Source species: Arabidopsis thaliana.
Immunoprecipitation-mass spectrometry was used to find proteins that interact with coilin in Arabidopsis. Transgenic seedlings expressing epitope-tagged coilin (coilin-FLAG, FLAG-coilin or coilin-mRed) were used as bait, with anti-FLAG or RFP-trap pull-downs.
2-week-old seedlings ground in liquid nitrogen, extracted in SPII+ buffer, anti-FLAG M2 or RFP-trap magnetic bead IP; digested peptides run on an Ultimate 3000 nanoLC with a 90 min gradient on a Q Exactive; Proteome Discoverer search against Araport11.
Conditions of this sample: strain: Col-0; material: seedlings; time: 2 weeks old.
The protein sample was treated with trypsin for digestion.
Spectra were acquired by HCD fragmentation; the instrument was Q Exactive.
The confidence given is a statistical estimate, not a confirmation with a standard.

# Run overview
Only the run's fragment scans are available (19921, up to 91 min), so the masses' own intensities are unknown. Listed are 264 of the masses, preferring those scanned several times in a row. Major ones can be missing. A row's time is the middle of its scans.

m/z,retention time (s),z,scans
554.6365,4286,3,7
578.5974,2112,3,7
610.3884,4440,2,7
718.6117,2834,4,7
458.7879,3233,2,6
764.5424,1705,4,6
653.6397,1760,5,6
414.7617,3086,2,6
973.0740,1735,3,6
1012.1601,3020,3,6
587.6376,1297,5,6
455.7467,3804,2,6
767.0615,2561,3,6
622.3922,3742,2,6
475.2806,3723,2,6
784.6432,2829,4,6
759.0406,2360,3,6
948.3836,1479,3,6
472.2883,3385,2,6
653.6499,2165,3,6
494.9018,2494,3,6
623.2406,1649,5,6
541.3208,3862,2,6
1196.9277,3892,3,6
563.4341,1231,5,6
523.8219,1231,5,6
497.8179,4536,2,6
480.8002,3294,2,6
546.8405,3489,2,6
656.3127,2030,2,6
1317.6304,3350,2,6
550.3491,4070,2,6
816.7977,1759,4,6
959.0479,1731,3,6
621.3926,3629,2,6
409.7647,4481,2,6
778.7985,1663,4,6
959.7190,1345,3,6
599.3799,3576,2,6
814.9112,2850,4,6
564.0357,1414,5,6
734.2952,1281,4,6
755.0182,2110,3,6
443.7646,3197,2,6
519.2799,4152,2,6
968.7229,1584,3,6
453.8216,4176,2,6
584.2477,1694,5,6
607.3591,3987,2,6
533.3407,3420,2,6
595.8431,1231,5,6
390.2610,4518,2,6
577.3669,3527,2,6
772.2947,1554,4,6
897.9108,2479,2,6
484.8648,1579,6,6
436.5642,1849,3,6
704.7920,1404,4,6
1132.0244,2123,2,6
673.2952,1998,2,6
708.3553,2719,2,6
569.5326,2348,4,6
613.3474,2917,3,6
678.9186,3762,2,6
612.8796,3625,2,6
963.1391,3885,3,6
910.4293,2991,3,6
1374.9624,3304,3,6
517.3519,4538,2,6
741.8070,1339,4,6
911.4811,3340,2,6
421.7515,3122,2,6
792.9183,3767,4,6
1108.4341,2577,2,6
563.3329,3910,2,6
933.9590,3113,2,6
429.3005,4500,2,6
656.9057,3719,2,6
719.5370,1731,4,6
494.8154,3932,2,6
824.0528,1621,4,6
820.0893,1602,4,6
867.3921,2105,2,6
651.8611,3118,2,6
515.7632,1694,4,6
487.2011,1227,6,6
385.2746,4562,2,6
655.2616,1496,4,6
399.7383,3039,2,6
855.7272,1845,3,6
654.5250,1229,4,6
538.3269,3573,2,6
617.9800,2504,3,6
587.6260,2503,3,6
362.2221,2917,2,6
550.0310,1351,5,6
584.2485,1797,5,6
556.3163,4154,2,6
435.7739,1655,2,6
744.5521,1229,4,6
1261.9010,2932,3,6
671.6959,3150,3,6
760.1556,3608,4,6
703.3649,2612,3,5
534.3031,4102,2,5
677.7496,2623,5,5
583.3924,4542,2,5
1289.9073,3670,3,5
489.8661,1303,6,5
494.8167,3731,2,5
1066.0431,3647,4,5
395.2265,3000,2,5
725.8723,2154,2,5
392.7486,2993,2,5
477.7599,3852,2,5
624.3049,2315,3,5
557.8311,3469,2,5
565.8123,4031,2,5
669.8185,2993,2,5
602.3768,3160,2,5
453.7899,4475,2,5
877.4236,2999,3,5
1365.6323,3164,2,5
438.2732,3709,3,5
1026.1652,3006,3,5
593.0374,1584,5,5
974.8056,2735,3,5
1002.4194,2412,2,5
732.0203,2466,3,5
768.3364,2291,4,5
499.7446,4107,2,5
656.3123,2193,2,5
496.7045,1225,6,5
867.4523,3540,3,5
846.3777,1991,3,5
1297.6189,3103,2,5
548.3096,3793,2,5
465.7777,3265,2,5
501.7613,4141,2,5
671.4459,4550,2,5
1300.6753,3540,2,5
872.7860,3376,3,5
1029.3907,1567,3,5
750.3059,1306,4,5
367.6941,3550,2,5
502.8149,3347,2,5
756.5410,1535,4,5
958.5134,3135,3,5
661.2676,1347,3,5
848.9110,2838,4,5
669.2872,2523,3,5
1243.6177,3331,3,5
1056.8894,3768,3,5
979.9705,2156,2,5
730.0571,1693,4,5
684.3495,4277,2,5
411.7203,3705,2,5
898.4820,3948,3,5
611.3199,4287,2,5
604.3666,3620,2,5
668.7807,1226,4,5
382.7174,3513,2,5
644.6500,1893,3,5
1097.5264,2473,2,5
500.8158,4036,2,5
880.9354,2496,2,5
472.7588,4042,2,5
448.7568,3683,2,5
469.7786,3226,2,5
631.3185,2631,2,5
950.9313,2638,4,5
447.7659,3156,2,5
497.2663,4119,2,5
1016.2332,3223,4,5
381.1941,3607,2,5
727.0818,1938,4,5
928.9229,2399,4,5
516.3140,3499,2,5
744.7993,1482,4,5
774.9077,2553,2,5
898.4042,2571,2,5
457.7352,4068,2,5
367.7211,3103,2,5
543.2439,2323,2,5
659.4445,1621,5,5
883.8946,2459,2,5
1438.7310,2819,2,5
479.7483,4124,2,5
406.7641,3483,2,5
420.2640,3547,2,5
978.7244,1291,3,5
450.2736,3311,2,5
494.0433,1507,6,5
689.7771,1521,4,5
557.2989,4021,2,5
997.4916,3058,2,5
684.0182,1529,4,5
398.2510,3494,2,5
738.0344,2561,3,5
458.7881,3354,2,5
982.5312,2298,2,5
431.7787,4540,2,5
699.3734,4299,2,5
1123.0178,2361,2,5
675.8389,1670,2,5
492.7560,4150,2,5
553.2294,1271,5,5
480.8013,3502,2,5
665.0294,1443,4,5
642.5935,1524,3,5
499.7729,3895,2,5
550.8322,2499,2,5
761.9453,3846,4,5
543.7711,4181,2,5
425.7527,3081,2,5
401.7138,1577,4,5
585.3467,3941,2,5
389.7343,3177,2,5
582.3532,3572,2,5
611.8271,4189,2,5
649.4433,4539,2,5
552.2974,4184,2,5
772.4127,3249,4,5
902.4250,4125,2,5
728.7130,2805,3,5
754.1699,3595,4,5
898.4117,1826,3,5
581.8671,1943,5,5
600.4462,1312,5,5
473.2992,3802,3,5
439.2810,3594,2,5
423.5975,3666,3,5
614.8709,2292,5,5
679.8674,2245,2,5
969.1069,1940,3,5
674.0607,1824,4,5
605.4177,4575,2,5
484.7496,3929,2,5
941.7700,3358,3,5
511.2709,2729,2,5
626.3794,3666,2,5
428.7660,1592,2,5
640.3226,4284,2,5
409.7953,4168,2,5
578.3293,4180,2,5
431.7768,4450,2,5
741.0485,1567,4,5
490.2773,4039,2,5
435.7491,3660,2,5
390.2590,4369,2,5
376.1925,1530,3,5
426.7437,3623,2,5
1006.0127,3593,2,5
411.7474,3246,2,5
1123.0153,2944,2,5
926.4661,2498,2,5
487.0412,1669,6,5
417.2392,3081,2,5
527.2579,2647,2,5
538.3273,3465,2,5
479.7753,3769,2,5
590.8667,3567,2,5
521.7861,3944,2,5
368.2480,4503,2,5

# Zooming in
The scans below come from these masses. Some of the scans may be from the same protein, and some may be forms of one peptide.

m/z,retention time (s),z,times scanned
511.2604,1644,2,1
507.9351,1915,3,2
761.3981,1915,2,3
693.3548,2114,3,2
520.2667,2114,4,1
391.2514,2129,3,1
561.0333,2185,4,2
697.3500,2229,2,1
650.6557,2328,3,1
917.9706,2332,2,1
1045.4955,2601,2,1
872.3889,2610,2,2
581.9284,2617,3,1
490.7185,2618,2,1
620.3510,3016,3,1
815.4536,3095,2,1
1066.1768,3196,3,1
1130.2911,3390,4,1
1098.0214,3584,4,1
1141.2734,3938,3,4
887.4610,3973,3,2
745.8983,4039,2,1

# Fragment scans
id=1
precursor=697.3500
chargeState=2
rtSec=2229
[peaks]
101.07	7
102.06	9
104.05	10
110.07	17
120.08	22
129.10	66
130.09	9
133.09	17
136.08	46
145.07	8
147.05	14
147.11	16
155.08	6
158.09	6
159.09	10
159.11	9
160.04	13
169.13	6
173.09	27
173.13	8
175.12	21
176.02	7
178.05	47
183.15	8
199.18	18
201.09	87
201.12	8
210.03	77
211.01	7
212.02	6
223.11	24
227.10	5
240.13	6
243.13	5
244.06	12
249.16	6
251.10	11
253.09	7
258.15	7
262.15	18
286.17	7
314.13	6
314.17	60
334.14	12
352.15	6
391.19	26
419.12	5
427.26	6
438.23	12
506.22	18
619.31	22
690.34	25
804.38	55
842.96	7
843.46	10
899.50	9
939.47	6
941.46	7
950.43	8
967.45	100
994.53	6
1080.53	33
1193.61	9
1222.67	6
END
Rank 1: AELLYNAIDESR
Reliability: very strong
Source protein: Phosphoserine aminotransferase 2, chloroplastic (PSAT2, Q9SHP0)
Identified fragments: 175.12 = y1+ | 262.15 = y2+ | 391.19 = y3+ | 506.22 = y4+ | 619.31 = y5+ | 690.34 = y6+ | 804.38 = y7+ | 967.45 = y8+ | 1080.53 = y9+ | 1193.61 = y10+ | 201.09 = b2+ | 314.17 = b3+ | 427.26 = b4+ | 158.09 = y1-NH3+ | 950.43 = y8-NH3+ | 173.09 = a2+ | 286.17 = a3+ | 243.13 = internal EL | 102.06 = imm(E) | 136.08 = imm(Y)

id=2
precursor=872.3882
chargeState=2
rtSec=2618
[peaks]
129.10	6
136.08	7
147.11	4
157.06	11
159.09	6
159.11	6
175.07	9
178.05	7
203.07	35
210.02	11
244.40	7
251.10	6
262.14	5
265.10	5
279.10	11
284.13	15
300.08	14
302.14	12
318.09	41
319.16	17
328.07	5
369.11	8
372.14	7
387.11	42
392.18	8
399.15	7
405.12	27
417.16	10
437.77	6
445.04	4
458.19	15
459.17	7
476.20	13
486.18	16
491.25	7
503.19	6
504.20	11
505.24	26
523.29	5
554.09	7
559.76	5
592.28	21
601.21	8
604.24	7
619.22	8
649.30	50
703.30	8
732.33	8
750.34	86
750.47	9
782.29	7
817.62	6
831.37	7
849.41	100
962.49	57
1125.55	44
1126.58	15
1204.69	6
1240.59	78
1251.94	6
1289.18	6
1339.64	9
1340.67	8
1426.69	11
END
Rank 1: SDDSVDYIVTGSWGDK
Reliability: very strong
Source protein: Phosphoserine aminotransferase 2, chloroplastic (PSAT2, Q9SHP0)
Identified fragments: 147.11 = y1+ | 262.14 = y2+ | 319.16 = y3+ | 505.24 = y4+ | 592.28 = y5+ | 649.30 = y6+ | 750.34 = y7+ | 849.41 = y8+ | 962.49 = y9+ | 1125.55 = y10+ | 1240.59 = y11+ | 1339.64 = y12+ | 1426.69 = y13+ | 203.07 = b2+ | 318.09 = b3+ | 405.12 = b4+ | 504.20 = b5+ | 619.22 = b6+ | 782.29 = b7+ | 129.10 = y1-H2O+ | 302.14 = y3-NH3+ | 732.33 = y7-H2O+ | 300.08 = b3-H2O+ | 387.11 = b4-H2O+ | 486.18 = b5-H2O+ | 601.21 = b6-H2O+ | 175.07 = a2+ | 476.20 = a5+ | 251.10 = internal DY-CO | 279.10 = internal DY | 392.18 = internal DYI | 417.16 = internal DDSV | 491.25 = internal VDYI | 136.08 = imm(Y) | 159.09 = imm(W)

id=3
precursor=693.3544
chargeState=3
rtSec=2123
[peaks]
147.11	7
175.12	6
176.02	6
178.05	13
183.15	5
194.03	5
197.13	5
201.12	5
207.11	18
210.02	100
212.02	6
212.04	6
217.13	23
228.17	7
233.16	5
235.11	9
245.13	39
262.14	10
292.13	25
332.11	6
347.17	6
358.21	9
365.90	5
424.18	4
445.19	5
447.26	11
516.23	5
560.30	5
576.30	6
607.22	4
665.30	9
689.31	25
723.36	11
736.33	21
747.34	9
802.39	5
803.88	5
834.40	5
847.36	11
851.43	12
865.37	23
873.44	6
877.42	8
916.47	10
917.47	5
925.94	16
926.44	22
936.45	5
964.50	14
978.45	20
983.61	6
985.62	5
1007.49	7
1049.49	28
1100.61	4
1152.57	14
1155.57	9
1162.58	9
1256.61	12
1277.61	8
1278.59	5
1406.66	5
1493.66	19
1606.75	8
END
Rank 1: KVPFISEDIALEC[Carbamidomethyl]EGKDK
Reliability: very strong
Source protein: Photosystem I reaction center subunit N, chloroplastic (PSAN, P49107)
Identified fragments: 147.11 = y1+ | 262.14 = y2+ | 447.26 = y4+ | 576.30 = y5+ | 736.33 = y6+ | 865.37 = y7+ | 978.45 = y8+ | 1049.49 = y9+ | 1162.58 = y10+ | 1277.61 = y11+ | 1406.66 = y12+ | 1493.66 = y13+ | 747.34 = y13++ | 1606.75 = y14+ | 803.88 = y14++ | 877.42 = y15++ | 925.94 = y16++ | 228.17 = b2+ | 916.47 = b8+ | 1100.61 = b10+ | 847.36 = y7-H2O+ | 424.18 = y7-H2O++ | 332.11 = internal SED | 358.21 = internal PFI | 445.19 = internal ISED | 689.31 = internal PFISED | 926.44 = y16++ iso1

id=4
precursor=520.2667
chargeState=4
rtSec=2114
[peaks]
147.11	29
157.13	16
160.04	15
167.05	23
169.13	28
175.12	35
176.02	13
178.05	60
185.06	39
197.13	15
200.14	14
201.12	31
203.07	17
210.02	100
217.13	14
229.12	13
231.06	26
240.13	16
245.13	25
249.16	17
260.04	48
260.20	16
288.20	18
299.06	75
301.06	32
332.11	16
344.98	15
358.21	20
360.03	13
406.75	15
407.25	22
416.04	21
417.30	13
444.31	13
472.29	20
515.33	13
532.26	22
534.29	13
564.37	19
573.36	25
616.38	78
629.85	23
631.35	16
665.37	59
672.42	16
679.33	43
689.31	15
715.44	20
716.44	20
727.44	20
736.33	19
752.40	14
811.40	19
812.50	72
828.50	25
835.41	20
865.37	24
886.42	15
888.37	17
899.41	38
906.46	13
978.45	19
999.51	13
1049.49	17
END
The same neutral mass as scan 3, at another charge and at about the same time. Recurring here: that scan's y1+, y6+, y7+, y8+ and y9+.
Rank 1: KVPFISEDIALEC[Carbamidomethyl]EGKDK
Reliability: strong
Source protein: Photosystem I reaction center subunit N, chloroplastic (PSAN, P49107)
Identified fragments: 147.11 = y1+ | 736.33 = y6+ | 865.37 = y7+ | 978.45 = y8+ | 1049.49 = y9+ | 472.29 = b4+

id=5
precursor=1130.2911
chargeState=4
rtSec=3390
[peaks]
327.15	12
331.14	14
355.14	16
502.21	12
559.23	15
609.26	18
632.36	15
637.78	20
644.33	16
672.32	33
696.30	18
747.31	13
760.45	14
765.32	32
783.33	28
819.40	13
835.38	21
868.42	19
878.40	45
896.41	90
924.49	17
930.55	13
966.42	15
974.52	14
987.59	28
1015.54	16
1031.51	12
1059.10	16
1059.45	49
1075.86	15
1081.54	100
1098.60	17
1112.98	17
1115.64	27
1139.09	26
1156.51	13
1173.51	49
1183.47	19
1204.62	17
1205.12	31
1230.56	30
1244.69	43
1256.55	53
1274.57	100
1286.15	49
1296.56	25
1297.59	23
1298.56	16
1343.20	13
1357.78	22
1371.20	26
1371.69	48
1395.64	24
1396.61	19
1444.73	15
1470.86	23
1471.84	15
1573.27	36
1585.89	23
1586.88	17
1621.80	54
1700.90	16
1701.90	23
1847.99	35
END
Rank 1: IHDENSSLYNTPPC[Carbamidomethyl]FGIYMC[Carbamidomethyl]GLVFDDLLEQGGLKEVEKK as its M+2 isotope
Reliability: very strong
Source protein: Phosphoserine aminotransferase 2, chloroplastic (PSAT2, Q9SHP0)
Identified fragments: 632.36 = y5+ | 760.45 = y6+ | 930.55 = y8+ | 987.59 = y9+ | 1115.64 = y10+ | 1244.69 = y11+ | 1357.78 = y12+ | 1470.86 = y13+ | 1585.89 = y14+ | 1700.90 = y15+ | 1847.99 = y16+ | 924.49 = y16++ | 1059.10 = y19++ | 1139.09 = y20++ | 1204.62 = y21++ | 1286.15 = y22++ | 1371.20 = y24++ | 1444.73 = y25++ | 1573.27 = y27++ | 1621.80 = y28++ | 1081.54 = y28+++ | 609.26 = b5+ | 696.30 = b6+ | 783.33 = b7+ | 896.41 = b8+ | 1059.45 = b9+ | 1173.51 = b10+ | 1274.57 = b11+ | 637.78 = b11++ | 1098.60 = y10-NH3+ | 765.32 = b7-H2O+ | 878.40 = b8-H2O+ | 1156.51 = b10-NH3+ | 1256.55 = b11-H2O+ | 868.42 = a8+ | 331.14 = internal C[Carbamidomethyl]GL | 355.14 = internal PPC[Carbamidomethyl] | 502.21 = internal PPC[Carbamidomethyl]F | 559.23 = internal PPC[Carbamidomethyl]FG | 672.32 = internal PPC[Carbamidomethyl]FGI | 1205.12 = y21++ iso1 | 1701.90 = y15+ iso1

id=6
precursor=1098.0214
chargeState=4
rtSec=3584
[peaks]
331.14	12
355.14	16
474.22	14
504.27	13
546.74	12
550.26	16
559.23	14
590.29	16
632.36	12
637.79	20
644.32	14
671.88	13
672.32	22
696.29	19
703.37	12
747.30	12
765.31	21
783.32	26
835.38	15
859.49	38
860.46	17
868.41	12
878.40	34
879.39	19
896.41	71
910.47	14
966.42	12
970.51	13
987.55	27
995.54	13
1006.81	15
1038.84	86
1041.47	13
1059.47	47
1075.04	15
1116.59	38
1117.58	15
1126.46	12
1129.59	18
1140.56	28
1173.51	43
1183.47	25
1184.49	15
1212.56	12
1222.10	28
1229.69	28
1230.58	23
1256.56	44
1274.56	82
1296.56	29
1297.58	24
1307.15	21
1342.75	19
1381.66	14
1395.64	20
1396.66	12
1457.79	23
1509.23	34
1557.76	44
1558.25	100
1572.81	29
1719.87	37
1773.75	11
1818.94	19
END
Rank 1: IHDENSSLYNTPPC[Carbamidomethyl]FGIYMC[Carbamidomethyl]GLVFDDLLEQGGLKEVEK as its M+1 isotope
Reliability: very strong
Source protein: Phosphoserine aminotransferase 2, chloroplastic (PSAT2, Q9SHP0)
Identified fragments: 504.27 = y4+ | 632.36 = y5+ | 859.49 = y8+ | 987.55 = y9+ | 1116.59 = y10+ | 1229.69 = y11+ | 1342.75 = y12+ | 671.88 = y12++ | 1457.79 = y13+ | 1572.81 = y14+ | 1719.87 = y15+ | 1818.94 = y16+ | 1075.04 = y19++ | 1140.56 = y20++ | 1222.10 = y21++ | 1307.15 = y23++ | 1509.23 = y26++ | 1557.76 = y27++ | 1038.84 = y27+++ | 696.29 = b6+ | 783.32 = b7+ | 896.41 = b8+ | 1059.47 = b9+ | 1173.51 = b10+ | 1274.56 = b11+ | 637.79 = b11++ | 970.51 = y9-NH3+ | 765.31 = b7-H2O+ | 878.40 = b8-H2O+ | 879.39 = b8-NH3+ | 1041.47 = b9-H2O+ | 1256.56 = b11-H2O+ | 331.14 = internal C[Carbamidomethyl]GL | 355.14 = internal PPC[Carbamidomethyl] | 559.23 = internal PPC[Carbamidomethyl]FG | 672.32 = internal PPC[Carbamidomethyl]FGI | 1558.25 = y27++ iso1

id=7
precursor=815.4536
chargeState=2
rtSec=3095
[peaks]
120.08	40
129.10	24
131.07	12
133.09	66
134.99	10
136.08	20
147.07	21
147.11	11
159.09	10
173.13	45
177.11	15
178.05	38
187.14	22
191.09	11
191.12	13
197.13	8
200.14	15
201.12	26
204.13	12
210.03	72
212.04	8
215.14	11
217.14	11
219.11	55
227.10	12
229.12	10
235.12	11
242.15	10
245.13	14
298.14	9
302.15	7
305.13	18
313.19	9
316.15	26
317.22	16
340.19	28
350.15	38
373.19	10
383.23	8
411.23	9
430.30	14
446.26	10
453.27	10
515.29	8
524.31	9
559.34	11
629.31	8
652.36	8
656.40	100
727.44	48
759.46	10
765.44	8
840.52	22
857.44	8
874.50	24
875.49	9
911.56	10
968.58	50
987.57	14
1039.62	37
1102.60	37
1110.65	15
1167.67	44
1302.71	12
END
Rank 1: FAMLGAAGAIAPEILGK
Reliability: very strong
Source protein: Photosystem I chlorophyll a/b-binding protein 3-1, chloroplastic (LHCA3, Q9SY97)
Identified fragments: 147.11 = y1+ | 204.13 = y2+ | 317.22 = y3+ | 430.30 = y4+ | 559.34 = y5+ | 656.40 = y6+ | 727.44 = y7+ | 840.52 = y8+ | 911.56 = y9+ | 968.58 = y10+ | 1039.62 = y11+ | 1110.65 = y12+ | 1167.67 = y13+ | 219.11 = b2+ | 350.15 = b3+ | 129.10 = y1-H2O+ | 191.12 = a2+ | 217.14 = internal ML-CO | 227.10 = internal PE | 242.15 = internal LGA | 245.13 = internal ML | 298.14 = internal APE | 302.15 = internal MLG | 313.19 = internal LGAA | 340.19 = internal PEI | 373.19 = internal AMLG | 411.23 = internal IAPE | 453.27 = internal PEIL | 120.08 = imm(F)

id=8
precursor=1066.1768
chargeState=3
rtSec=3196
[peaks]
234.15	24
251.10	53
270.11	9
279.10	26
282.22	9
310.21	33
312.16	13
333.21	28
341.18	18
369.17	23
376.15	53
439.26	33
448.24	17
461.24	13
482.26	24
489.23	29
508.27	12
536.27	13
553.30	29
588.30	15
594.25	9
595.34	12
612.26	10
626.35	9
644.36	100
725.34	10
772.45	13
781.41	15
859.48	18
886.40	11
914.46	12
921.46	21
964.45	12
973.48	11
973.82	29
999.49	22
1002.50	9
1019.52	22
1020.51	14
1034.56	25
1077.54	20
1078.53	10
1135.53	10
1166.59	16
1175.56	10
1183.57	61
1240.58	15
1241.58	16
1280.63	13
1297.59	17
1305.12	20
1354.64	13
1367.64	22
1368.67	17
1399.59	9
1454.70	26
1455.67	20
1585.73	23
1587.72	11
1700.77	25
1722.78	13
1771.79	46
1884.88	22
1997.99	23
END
Rank 1: DYPLVENPDGVLIADMSSNFC[Carbamidomethyl]SKPVDVSK
Reliability: very strong
Source protein: Phosphoserine aminotransferase 2, chloroplastic (PSAT2, Q9SHP0)
Identified fragments: 234.15 = y2+ | 333.21 = y3+ | 448.24 = y4+ | 644.36 = y6+ | 772.45 = y7+ | 859.48 = y8+ | 1019.52 = y9+ | 1166.59 = y10+ | 1280.63 = y11+ | 1367.64 = y12+ | 1454.70 = y13+ | 1585.73 = y14+ | 1700.77 = y15+ | 1771.79 = y16+ | 886.40 = y16++ | 1884.88 = y17+ | 1997.99 = y18+ | 999.49 = y18++ | 1077.54 = y20++ | 1183.57 = y22++ | 1240.58 = y23++ | 1305.12 = y24++ | 1354.64 = y25++ | 973.48 = y27+++ | 279.10 = b2+ | 376.15 = b3+ | 489.23 = b4+ | 588.30 = b5+ | 626.35 = y6-H2O+ | 1002.50 = y9-NH3+ | 251.10 = a2+ | 461.24 = a4+ | 270.11 = internal PDG | 310.21 = internal PLV | 312.16 = internal PVD | 369.17 = internal PDGV | 439.26 = internal PLVE | 482.26 = internal PDGVL | 553.30 = internal PLVEN | 595.34 = internal PDGVLI | 973.82 = y27+++ iso1

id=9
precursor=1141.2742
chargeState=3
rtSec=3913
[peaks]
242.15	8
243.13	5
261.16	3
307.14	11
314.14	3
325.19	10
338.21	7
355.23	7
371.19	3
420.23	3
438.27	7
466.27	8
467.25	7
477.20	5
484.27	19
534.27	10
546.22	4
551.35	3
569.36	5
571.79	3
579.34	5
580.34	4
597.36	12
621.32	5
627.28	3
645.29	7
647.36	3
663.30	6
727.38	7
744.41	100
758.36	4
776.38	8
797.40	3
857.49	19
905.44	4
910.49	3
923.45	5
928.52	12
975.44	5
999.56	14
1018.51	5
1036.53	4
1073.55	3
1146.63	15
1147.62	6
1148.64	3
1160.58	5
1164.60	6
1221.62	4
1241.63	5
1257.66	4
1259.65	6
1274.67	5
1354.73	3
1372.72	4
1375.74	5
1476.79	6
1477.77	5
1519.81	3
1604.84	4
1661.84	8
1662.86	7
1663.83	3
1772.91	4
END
Rank 1: QLLEIPSEYSVLFLQGGATTQFAALPLNLC[Carbamidomethyl]K
Reliability: very strong
Source protein: Phosphoserine aminotransferase 2, chloroplastic (PSAT2, Q9SHP0)
Identified fragments: 307.14 = y2+ | 420.23 = y3+ | 534.27 = y4+ | 647.36 = y5+ | 744.41 = y6+ | 857.49 = y7+ | 928.52 = y8+ | 999.56 = y9+ | 1146.63 = y10+ | 1274.67 = y11+ | 1375.74 = y12+ | 1476.79 = y13+ | 1604.84 = y15+ | 242.15 = b2+ | 355.23 = b3+ | 484.27 = b4+ | 597.36 = b5+ | 910.49 = b8+ | 1073.55 = b9+ | 1160.58 = b10+ | 1259.65 = b11+ | 1372.72 = b12+ | 1519.81 = b13+ | 727.38 = y6-NH3+ | 1257.66 = y11-NH3+ | 1772.91 = y17-NH3+ | 338.21 = b3-NH3+ | 466.27 = b4-H2O+ | 467.25 = b4-NH3+ | 579.34 = b5-H2O+ | 580.34 = b5-NH3+ | 1241.63 = b11-H2O+ | 1354.73 = b12-H2O+ | 569.36 = a5+ | 243.13 = internal LE | 261.16 = internal LF | 325.19 = internal PLN | 438.27 = internal LPLN | 477.20 = internal PSEY | 663.30 = internal PSEYSV

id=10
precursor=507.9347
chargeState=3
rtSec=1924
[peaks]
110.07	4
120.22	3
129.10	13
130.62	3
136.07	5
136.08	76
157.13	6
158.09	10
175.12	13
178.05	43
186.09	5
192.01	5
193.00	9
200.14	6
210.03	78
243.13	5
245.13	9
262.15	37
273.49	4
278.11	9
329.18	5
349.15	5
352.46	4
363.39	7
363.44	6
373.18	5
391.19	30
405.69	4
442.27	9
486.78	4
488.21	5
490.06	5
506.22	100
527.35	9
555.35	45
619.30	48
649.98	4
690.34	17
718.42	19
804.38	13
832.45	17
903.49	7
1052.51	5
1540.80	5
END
Relative to scan 1, the neutral mass is about 128.10 Da heavier. Shared peaks include scan 1's y1+, y2+, y3+, y4+, y5+, y6+ and y7+. Moved by the same mass: scan 1's b2+ to 329.18 (b3+ here), b3+ to 442.27 (b4+ here), b4+ to 555.35 (b5+ here).
Rank 1: KAELLYNAIDESR
Reliability: very strong
Source protein: Phosphoserine aminotransferase 2, chloroplastic (PSAT2, Q9SHP0)
Identified fragments: 175.12 = y1+ | 262.15 = y2+ | 391.19 = y3+ | 506.22 = y4+ | 619.30 = y5+ | 690.34 = y6+ | 804.38 = y7+ | 200.14 = b2+ | 329.18 = b3+ | 442.27 = b4+ | 555.35 = b5+ | 718.42 = b6+ | 832.45 = b7+ | 903.49 = b8+ | 158.09 = y1-NH3+ | 245.13 = y2-NH3+ | 373.18 = y3-H2O+ | 488.21 = y4-H2O+ | 527.35 = a5+ | 186.09 = internal NA | 243.13 = internal EL | 278.11 = internal YN | 349.15 = internal YNA | 136.08 = imm(Y)

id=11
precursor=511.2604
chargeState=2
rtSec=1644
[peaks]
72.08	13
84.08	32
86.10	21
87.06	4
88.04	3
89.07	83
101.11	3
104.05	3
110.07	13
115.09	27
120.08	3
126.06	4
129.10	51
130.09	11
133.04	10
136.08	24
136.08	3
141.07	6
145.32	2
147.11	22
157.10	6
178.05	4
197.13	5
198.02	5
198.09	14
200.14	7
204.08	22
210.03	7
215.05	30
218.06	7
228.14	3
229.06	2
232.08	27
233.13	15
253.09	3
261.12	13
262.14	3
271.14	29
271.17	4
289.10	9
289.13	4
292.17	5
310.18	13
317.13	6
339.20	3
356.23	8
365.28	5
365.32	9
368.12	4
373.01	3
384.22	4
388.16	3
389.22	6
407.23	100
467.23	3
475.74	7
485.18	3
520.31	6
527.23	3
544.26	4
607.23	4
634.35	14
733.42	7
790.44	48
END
Rank 1: AC[Carbamidomethyl]GVNIPYK
Reliability: very strong
Source protein: Non-specific lipid-transfer protein 1 (LTP1, Q42589)
Identified fragments: 147.11 = y1+ | 310.18 = y2+ | 407.23 = y3+ | 520.31 = y4+ | 634.35 = y5+ | 733.42 = y6+ | 790.44 = y7+ | 475.74 = y8++ | 232.08 = b2+ | 289.10 = b3+ | 388.16 = b4+ | 129.10 = y1-H2O+ | 130.09 = y1-NH3+ | 292.17 = y2-H2O+ | 389.22 = y3-H2O+ | 467.23 = y8-NH3++ | 485.18 = b5-NH3+ | 204.08 = a2+ | 157.10 = internal GV | 200.14 = internal NI-CO | 218.06 = internal C[Carbamidomethyl]G | 228.14 = internal NI | 233.13 = internal PY-CO | 261.12 = internal PY | 271.14 = internal GVN | 317.13 = internal C[Carbamidomethyl]GV | 384.22 = internal GVNI | 72.08 = imm(V) | 84.08 = imm(K-NH3) | 86.10 = imm(L/I) | 87.06 = imm(N) | 101.11 = imm(K) | 133.04 = imm(C(cam)) | 136.08 = imm(Y)

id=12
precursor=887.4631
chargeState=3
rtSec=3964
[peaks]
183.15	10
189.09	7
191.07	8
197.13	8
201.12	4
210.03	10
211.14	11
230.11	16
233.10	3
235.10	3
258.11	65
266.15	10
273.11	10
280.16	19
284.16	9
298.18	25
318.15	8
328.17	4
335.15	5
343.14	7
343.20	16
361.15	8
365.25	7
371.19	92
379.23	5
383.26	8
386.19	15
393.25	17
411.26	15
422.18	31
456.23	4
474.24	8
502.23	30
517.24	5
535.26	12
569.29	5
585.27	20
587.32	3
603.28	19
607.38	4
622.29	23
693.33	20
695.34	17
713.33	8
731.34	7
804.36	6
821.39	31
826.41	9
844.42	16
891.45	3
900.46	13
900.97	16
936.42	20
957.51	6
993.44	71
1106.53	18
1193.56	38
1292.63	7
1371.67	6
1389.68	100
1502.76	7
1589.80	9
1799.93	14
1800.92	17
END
Rank 1: not identified

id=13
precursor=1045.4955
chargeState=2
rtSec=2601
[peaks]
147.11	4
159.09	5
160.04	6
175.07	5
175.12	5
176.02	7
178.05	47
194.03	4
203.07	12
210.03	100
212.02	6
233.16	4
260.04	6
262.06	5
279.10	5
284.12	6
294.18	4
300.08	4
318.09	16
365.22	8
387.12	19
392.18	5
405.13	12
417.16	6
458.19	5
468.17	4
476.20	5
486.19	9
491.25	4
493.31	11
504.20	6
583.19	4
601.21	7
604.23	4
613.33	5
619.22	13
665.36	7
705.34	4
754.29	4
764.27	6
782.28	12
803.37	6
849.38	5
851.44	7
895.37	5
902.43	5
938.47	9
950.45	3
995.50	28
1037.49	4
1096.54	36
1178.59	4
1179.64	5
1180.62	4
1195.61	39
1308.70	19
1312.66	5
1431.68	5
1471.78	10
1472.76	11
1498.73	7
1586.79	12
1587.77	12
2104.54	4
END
Against scan 2, the neutral mass is about 346.21 Da heavier. Recurring here: scan 2's b2+, b3+, b4+, b5+, b6+, b7+ and y1+. Shifted by that mass: scan 2's y3+ to 665.36 (y6+ here), y4+ to 851.44 (y7+ here), y6+ to 995.50 (y9+ here), y7+ to 1096.54 (y10+ here), y8+ to 1195.61 (y11+ here).
Rank 1: SDDSVDYIVTGSWGDKAFK
Reliability: strong
Source protein: Phosphoserine aminotransferase 2, chloroplastic (PSAT2, Q9SHP0)
Identified fragments: 147.11 = y1+ | 294.18 = y2+ | 365.22 = y3+ | 493.31 = y4+ | 665.36 = y6+ | 851.44 = y7+ | 938.47 = y8+ | 995.50 = y9+ | 1096.54 = y10+ | 1195.61 = y11+ | 1308.70 = y12+ | 1586.79 = y14+ | 203.07 = b2+ | 318.09 = b3+ | 405.13 = b4+ | 504.20 = b5+ | 619.22 = b6+ | 782.28 = b7+ | 895.37 = b8+ | 1178.59 = y11-NH3+ | 300.08 = b3-H2O+ | 387.12 = b4-H2O+ | 486.19 = b5-H2O+ | 601.21 = b6-H2O+ | 764.27 = b7-H2O+ | 175.07 = a2+ | 476.20 = a5+ | 754.29 = a7+ | 279.10 = internal DY | 392.18 = internal DYI | 417.16 = internal DDSV | 491.25 = internal VDYI | 159.09 = imm(W)

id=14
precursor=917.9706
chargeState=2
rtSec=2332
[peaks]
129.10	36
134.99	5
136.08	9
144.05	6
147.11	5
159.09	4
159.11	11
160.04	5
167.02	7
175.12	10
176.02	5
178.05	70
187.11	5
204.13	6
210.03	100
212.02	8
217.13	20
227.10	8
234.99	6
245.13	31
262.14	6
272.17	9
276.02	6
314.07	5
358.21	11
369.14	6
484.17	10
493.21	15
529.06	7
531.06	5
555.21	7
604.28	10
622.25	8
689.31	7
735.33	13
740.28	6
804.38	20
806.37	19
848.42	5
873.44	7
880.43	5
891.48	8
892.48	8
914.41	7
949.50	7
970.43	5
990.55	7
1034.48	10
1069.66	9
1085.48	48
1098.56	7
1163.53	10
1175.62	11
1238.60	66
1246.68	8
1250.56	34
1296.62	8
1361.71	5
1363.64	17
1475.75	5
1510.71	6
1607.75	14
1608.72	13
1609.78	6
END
Relative to scan 4, this peptide measures about 243.11 Da lighter. Recurring here: that scan's y1+. Moved by the same mass: scan 4's y7+ to 622.25 (y5+ here), y8+ to 735.33 (y6+ here), y9+ to 806.37 (y7+ here).
Rank 1: KVPFISEDIALEC[Carbamidomethyl]EGK
Reliability: very strong
Source protein: Photosystem I reaction center subunit N, chloroplastic (PSAN, P49107)
Identified fragments: 147.11 = y1+ | 204.13 = y2+ | 493.21 = y4+ | 622.25 = y5+ | 735.33 = y6+ | 806.37 = y7+ | 1034.48 = y9+ | 1163.53 = y10+ | 1250.56 = y11+ | 1363.64 = y12+ | 1510.71 = y13+ | 1607.75 = y14+ | 804.38 = y14++ | 129.10 = y1-H2O+ | 187.11 = y2-NH3+ | 358.21 = internal PFI | 689.31 = internal PFISED

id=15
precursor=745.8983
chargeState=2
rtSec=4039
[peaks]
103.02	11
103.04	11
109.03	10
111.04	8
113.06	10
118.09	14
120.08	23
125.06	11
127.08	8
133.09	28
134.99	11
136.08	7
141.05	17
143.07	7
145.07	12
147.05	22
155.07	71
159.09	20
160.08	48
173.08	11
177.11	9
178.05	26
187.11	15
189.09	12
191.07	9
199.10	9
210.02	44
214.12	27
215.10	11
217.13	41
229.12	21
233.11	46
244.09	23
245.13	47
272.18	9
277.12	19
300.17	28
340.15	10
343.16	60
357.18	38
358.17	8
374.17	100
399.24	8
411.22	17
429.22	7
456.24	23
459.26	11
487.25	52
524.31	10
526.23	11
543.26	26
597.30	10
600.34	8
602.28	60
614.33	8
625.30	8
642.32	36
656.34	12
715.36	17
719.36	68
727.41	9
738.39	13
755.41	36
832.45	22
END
Rank 1: unassigned

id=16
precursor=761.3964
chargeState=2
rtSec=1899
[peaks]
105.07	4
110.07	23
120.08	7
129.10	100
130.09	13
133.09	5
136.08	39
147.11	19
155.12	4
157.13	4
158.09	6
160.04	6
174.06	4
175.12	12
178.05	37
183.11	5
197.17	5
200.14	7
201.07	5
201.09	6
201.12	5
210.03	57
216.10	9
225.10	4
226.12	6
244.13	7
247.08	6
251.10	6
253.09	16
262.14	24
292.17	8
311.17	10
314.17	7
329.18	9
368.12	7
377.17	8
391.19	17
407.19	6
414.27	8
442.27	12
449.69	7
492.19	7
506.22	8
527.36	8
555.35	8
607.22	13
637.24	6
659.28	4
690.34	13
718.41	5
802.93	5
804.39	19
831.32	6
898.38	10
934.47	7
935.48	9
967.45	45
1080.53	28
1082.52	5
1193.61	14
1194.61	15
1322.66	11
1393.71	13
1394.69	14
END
Same neutral mass as scan 10, at another charge and at about the same time. Shared peaks include that scan's b4+, b5+, b6+, y1+, y3+, y4+, y6+ and y7+.
Rank 1: KAELLYNAIDESR
Reliability: very strong
Source protein: Phosphoserine aminotransferase 2, chloroplastic (PSAT2, Q9SHP0)
Identified fragments: 175.12 = y1+ | 391.19 = y3+ | 506.22 = y4+ | 690.34 = y6+ | 804.39 = y7+ | 967.45 = y8+ | 1080.53 = y9+ | 1193.61 = y10+ | 1322.66 = y11+ | 200.14 = b2+ | 329.18 = b3+ | 442.27 = b4+ | 555.35 = b5+ | 718.41 = b6+ | 158.09 = y1-NH3+ | 183.11 = b2-NH3+ | 311.17 = b3-H2O+ | 414.27 = a4+ | 527.36 = a5+ | 314.17 = internal AEL | 136.08 = imm(Y) | 1194.61 = y10+ iso1

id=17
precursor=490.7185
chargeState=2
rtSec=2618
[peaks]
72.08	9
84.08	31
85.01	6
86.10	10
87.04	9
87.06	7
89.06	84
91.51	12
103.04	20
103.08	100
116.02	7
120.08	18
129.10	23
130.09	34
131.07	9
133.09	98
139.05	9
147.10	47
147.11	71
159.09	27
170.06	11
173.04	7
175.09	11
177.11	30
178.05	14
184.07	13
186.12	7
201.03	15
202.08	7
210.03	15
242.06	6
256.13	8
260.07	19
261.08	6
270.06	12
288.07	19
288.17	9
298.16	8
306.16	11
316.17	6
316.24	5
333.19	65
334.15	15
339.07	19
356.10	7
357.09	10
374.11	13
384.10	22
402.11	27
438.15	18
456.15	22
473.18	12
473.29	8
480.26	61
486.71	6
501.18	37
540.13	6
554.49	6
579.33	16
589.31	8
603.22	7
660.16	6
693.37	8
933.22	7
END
Rank 1: C[Pyro-carbamidomethyl]GSNVFWK
Reliability: moderate
Source protein: Photosystem I reaction center subunit N, chloroplastic (PSAN, P49107), if the peptide is right
Identified fragments: 147.11 = y1+ | 333.19 = y2+ | 480.26 = y3+ | 579.33 = y4+ | 693.37 = y5+ | 201.03 = b2+ | 288.07 = b3+ | 402.11 = b4+ | 501.18 = b5+ | 129.10 = y1-H2O+ | 130.09 = y1-NH3+ | 316.17 = y2-NH3+ | 270.06 = b3-H2O+ | 384.10 = b4-H2O+ | 116.02 = a1+ | 173.04 = a2+ | 260.07 = a3+ | 374.11 = a4+ | 473.18 = a5+ | 72.08 = imm(V) | 84.08 = imm(K-NH3) | 87.06 = imm(N) | 120.08 = imm(F) | 159.09 = imm(W)

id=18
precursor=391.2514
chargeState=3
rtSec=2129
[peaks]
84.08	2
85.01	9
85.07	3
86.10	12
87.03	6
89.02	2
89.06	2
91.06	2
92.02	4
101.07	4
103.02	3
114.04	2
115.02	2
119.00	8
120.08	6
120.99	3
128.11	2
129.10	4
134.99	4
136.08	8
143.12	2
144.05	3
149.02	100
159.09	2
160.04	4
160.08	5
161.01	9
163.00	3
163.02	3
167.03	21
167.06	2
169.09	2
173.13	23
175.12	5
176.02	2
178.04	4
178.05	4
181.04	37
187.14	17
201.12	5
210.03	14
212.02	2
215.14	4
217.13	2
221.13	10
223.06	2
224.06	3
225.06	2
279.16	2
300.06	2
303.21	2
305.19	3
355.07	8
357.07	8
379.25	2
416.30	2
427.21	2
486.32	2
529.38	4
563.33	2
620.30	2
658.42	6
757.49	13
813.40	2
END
Rank 1: TVTIVELIKR
Reliability: very strong
Source protein: DNA/RNA-binding protein Alba-like domain-containing protein (AN1_LOCUS6637, A0A654EPD5)
Identified fragments: 175.12 = y1+ | 303.21 = y2+ | 416.30 = y3+ | 529.38 = y4+ | 658.42 = y5+ | 757.49 = y6+ | 379.25 = y6++ | 486.32 = y8++ | 201.12 = b2+ | 173.13 = a2+ | 84.08 = imm(K-NH3) | 86.10 = imm(L/I)

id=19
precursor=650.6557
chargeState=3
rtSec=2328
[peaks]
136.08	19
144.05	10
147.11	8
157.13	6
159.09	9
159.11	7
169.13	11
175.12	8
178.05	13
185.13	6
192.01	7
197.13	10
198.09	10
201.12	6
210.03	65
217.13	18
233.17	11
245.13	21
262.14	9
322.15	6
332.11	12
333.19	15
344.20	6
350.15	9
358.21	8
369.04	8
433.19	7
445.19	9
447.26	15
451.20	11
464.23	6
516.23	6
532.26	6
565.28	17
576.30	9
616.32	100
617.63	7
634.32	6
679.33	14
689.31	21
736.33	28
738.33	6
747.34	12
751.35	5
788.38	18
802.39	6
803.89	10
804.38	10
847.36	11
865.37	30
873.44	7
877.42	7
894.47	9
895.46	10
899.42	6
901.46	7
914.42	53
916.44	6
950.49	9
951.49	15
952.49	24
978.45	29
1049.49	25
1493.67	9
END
Relative to scan 4, the neutral mass is about 128.09 Da lighter. Recurring here: scan 4's y1+, y6+, y7+, y8+ and y9+. Moved by the same mass: scan 4's b4+ to 344.20 (b3+ here).
Rank 1: VPFISEDIALEC[Carbamidomethyl]EGKDK
Reliability: very strong
Source protein: Photosystem I reaction center subunit N, chloroplastic (PSAN, P49107)
Identified fragments: 147.11 = y1+ | 262.14 = y2+ | 447.26 = y4+ | 576.30 = y5+ | 736.33 = y6+ | 865.37 = y7+ | 433.19 = y7++ | 978.45 = y8+ | 1049.49 = y9+ | 1493.67 = y13+ | 747.34 = y13++ | 803.89 = y14++ | 877.42 = y15++ | 617.63 = y16+++ | 197.13 = b2+ | 344.20 = b3+ | 788.38 = b7+ | 901.46 = b8+ | 847.36 = y7-H2O+ | 169.13 = a2+ | 332.11 = internal SED | 358.21 = internal PFI | 445.19 = internal ISED | 689.31 = internal PFISED

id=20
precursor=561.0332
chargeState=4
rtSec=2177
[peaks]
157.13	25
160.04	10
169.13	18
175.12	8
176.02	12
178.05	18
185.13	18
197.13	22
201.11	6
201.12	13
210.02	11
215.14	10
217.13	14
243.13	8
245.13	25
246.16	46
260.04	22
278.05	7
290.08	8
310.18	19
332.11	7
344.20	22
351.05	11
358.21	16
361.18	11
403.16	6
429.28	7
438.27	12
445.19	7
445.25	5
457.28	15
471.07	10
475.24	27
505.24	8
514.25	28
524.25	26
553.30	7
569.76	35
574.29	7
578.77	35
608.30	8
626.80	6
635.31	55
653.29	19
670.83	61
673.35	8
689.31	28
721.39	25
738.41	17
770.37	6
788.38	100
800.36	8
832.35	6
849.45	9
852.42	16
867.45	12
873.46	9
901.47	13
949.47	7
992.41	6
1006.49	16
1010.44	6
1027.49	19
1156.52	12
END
Against scan 19, the neutral mass is about 291.16 Da heavier. Recurring here: that scan's b2+, b3+, b7+ and b8+. Moved by the same mass: that scan's y1+ to 438.27 (y3+ here), y2+ to 553.30 (y4+ here), y4+ to 738.41 (y6+ here), y5+ to 867.45 (y7+ here), y6+ to 1027.49 (y8+ here).
Rank 1: VPFISEDIALEC[Carbamidomethyl]EGKDKYK
Reliability: very strong
Source protein: Photosystem I reaction center subunit N, chloroplastic (PSAN, P49107)
Identified fragments: 310.18 = y2+ | 438.27 = y3+ | 553.30 = y4+ | 738.41 = y6+ | 867.45 = y7+ | 1027.49 = y8+ | 514.25 = y8++ | 1156.52 = y9+ | 578.77 = y9++ | 635.31 = y10++ | 670.83 = y11++ | 949.47 = y16++ | 197.13 = b2+ | 344.20 = b3+ | 457.28 = b4+ | 673.35 = b6+ | 788.38 = b7+ | 901.47 = b8+ | 721.39 = y6-NH3+ | 849.45 = y7-H2O+ | 505.24 = y8-H2O++ | 569.76 = y9-H2O++ | 626.80 = y10-NH3++ | 770.37 = b7-H2O+ | 169.13 = a2+ | 429.28 = a4+ | 157.13 = internal IA-CO | 185.13 = internal IA | 201.12 = internal IS | 215.14 = internal LE-CO | 217.13 = internal PF-CO | 243.13 = internal LE | 245.13 = internal PF | 290.08 = internal EC[Carbamidomethyl] | 332.11 = internal SED | 358.21 = internal PFI | 403.16 = internal LEC[Carbamidomethyl] | 445.19 = internal ISED | 689.31 = internal PFISED

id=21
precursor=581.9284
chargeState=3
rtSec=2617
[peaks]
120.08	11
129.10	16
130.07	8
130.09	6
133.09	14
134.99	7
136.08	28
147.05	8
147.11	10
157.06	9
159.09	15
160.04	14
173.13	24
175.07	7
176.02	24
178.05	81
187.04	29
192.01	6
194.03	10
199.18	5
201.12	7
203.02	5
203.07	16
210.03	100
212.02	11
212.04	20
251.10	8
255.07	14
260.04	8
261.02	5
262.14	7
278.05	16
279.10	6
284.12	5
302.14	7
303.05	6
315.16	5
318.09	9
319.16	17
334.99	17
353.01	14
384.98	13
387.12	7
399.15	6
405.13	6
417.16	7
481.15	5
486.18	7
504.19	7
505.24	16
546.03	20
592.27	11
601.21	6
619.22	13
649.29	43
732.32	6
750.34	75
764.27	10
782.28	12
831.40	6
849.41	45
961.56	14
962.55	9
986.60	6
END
The same neutral mass as scan 2, in a different charge state and at about the same time. Recurring here: that scan's y1+, y2+, y3+, y4+, y5+, y6+, y7+ and y8+.
Rank 1: SDDSVDYIVTGSWGDK
Reliability: very strong
Source protein: Phosphoserine aminotransferase 2, chloroplastic (PSAT2, Q9SHP0)
Identified fragments: 147.11 = y1+ | 262.14 = y2+ | 319.16 = y3+ | 505.24 = y4+ | 592.27 = y5+ | 649.29 = y6+ | 750.34 = y7+ | 849.41 = y8+ | 203.07 = b2+ | 318.09 = b3+ | 405.13 = b4+ | 504.19 = b5+ | 619.22 = b6+ | 782.28 = b7+ | 129.10 = y1-H2O+ | 130.09 = y1-NH3+ | 302.14 = y3-NH3+ | 732.32 = y7-H2O+ | 831.40 = y8-H2O+ | 387.12 = b4-H2O+ | 486.18 = b5-H2O+ | 601.21 = b6-H2O+ | 764.27 = b7-H2O+ | 175.07 = a2+ | 417.16 = internal DDSV | 136.08 = imm(Y) | 159.09 = imm(W)

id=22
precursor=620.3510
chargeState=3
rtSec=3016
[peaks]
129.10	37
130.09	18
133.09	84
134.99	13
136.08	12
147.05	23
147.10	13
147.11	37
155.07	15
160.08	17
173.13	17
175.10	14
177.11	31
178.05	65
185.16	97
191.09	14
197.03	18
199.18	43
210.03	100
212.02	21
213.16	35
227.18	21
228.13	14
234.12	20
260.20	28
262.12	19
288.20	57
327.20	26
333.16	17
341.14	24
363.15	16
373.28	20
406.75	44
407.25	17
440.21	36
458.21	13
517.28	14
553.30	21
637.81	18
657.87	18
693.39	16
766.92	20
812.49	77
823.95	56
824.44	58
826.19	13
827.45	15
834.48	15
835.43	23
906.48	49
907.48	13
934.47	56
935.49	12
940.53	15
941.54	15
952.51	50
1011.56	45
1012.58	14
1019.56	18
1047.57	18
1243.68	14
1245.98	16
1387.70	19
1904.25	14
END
Rank 1: no confident match

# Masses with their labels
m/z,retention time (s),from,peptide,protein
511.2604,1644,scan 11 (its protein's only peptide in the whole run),AC[Carbamidomethyl]GVNIPYK,LTP1 (rests on one peptide)
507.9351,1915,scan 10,KAELLYNAIDESR,PSAT2
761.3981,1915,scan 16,KAELLYNAIDESR,PSAT2
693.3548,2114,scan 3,KVPFISEDIALEC[Carbamidomethyl]EGKDK,PSAN
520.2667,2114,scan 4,KVPFISEDIALEC[Carbamidomethyl]EGKDK,PSAN
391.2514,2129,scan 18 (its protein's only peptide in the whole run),TVTIVELIKR,DNA/RNA-binding protein Alba-like domain-containing protein (A0A654EPD5) (rests on one peptide)
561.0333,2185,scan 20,VPFISEDIALEC[Carbamidomethyl]EGKDKYK,PSAN
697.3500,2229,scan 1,AELLYNAIDESR,PSAT2
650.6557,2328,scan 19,VPFISEDIALEC[Carbamidomethyl]EGKDK,PSAN
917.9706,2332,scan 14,KVPFISEDIALEC[Carbamidomethyl]EGK,PSAN
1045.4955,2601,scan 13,SDDSVDYIVTGSWGDKAFK,PSAT2
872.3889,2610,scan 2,SDDSVDYIVTGSWGDK,PSAT2
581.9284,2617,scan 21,SDDSVDYIVTGSWGDK,PSAT2
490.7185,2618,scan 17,C[Pyro-carbamidomethyl]GSNVFWK (uncertain),"PSAN, if the peptide is right"
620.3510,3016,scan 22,unknown,-
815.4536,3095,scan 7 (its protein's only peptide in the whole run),FAMLGAAGAIAPEILGK,LHCA3 (rests on one peptide)
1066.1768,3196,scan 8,DYPLVENPDGVLIADMSSNFC[Carbamidomethyl]SKPVDVSK,PSAT2
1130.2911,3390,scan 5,IHDENSSLYNTPPC[Carbamidomethyl]FGIYMC[Carbamidomethyl]GLVFDDLLEQGGLKEVEKK as its M+2 isotope,PSAT2
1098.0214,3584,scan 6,IHDENSSLYNTPPC[Carbamidomethyl]FGIYMC[Carbamidomethyl]GLVFDDLLEQGGLKEVEK as its M+1 isotope,PSAT2
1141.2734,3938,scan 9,QLLEIPSEYSVLFLQGGATTQFAALPLNLC[Carbamidomethyl]K,PSAT2
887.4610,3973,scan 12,unknown,-
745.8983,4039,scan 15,unknown,-

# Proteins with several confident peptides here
- Scans 1, 2, 5, 6, 8, 9, 10, 13, 16 and 21: 8 peptides of Phosphoserine aminotransferase 2, chloroplastic (PSAT2, Q9SHP0). These scans cover residues 118-167, 219-247, 289-327 and 331-343 of its 422 residues.
- Scans 3, 4, 14, 19 and 20: 4 peptides of Photosystem I reaction center subunit N, chloroplastic (PSAN, P49107). These scans cover residues 143-162 of its 171 residues. Scan 17 may belong here too.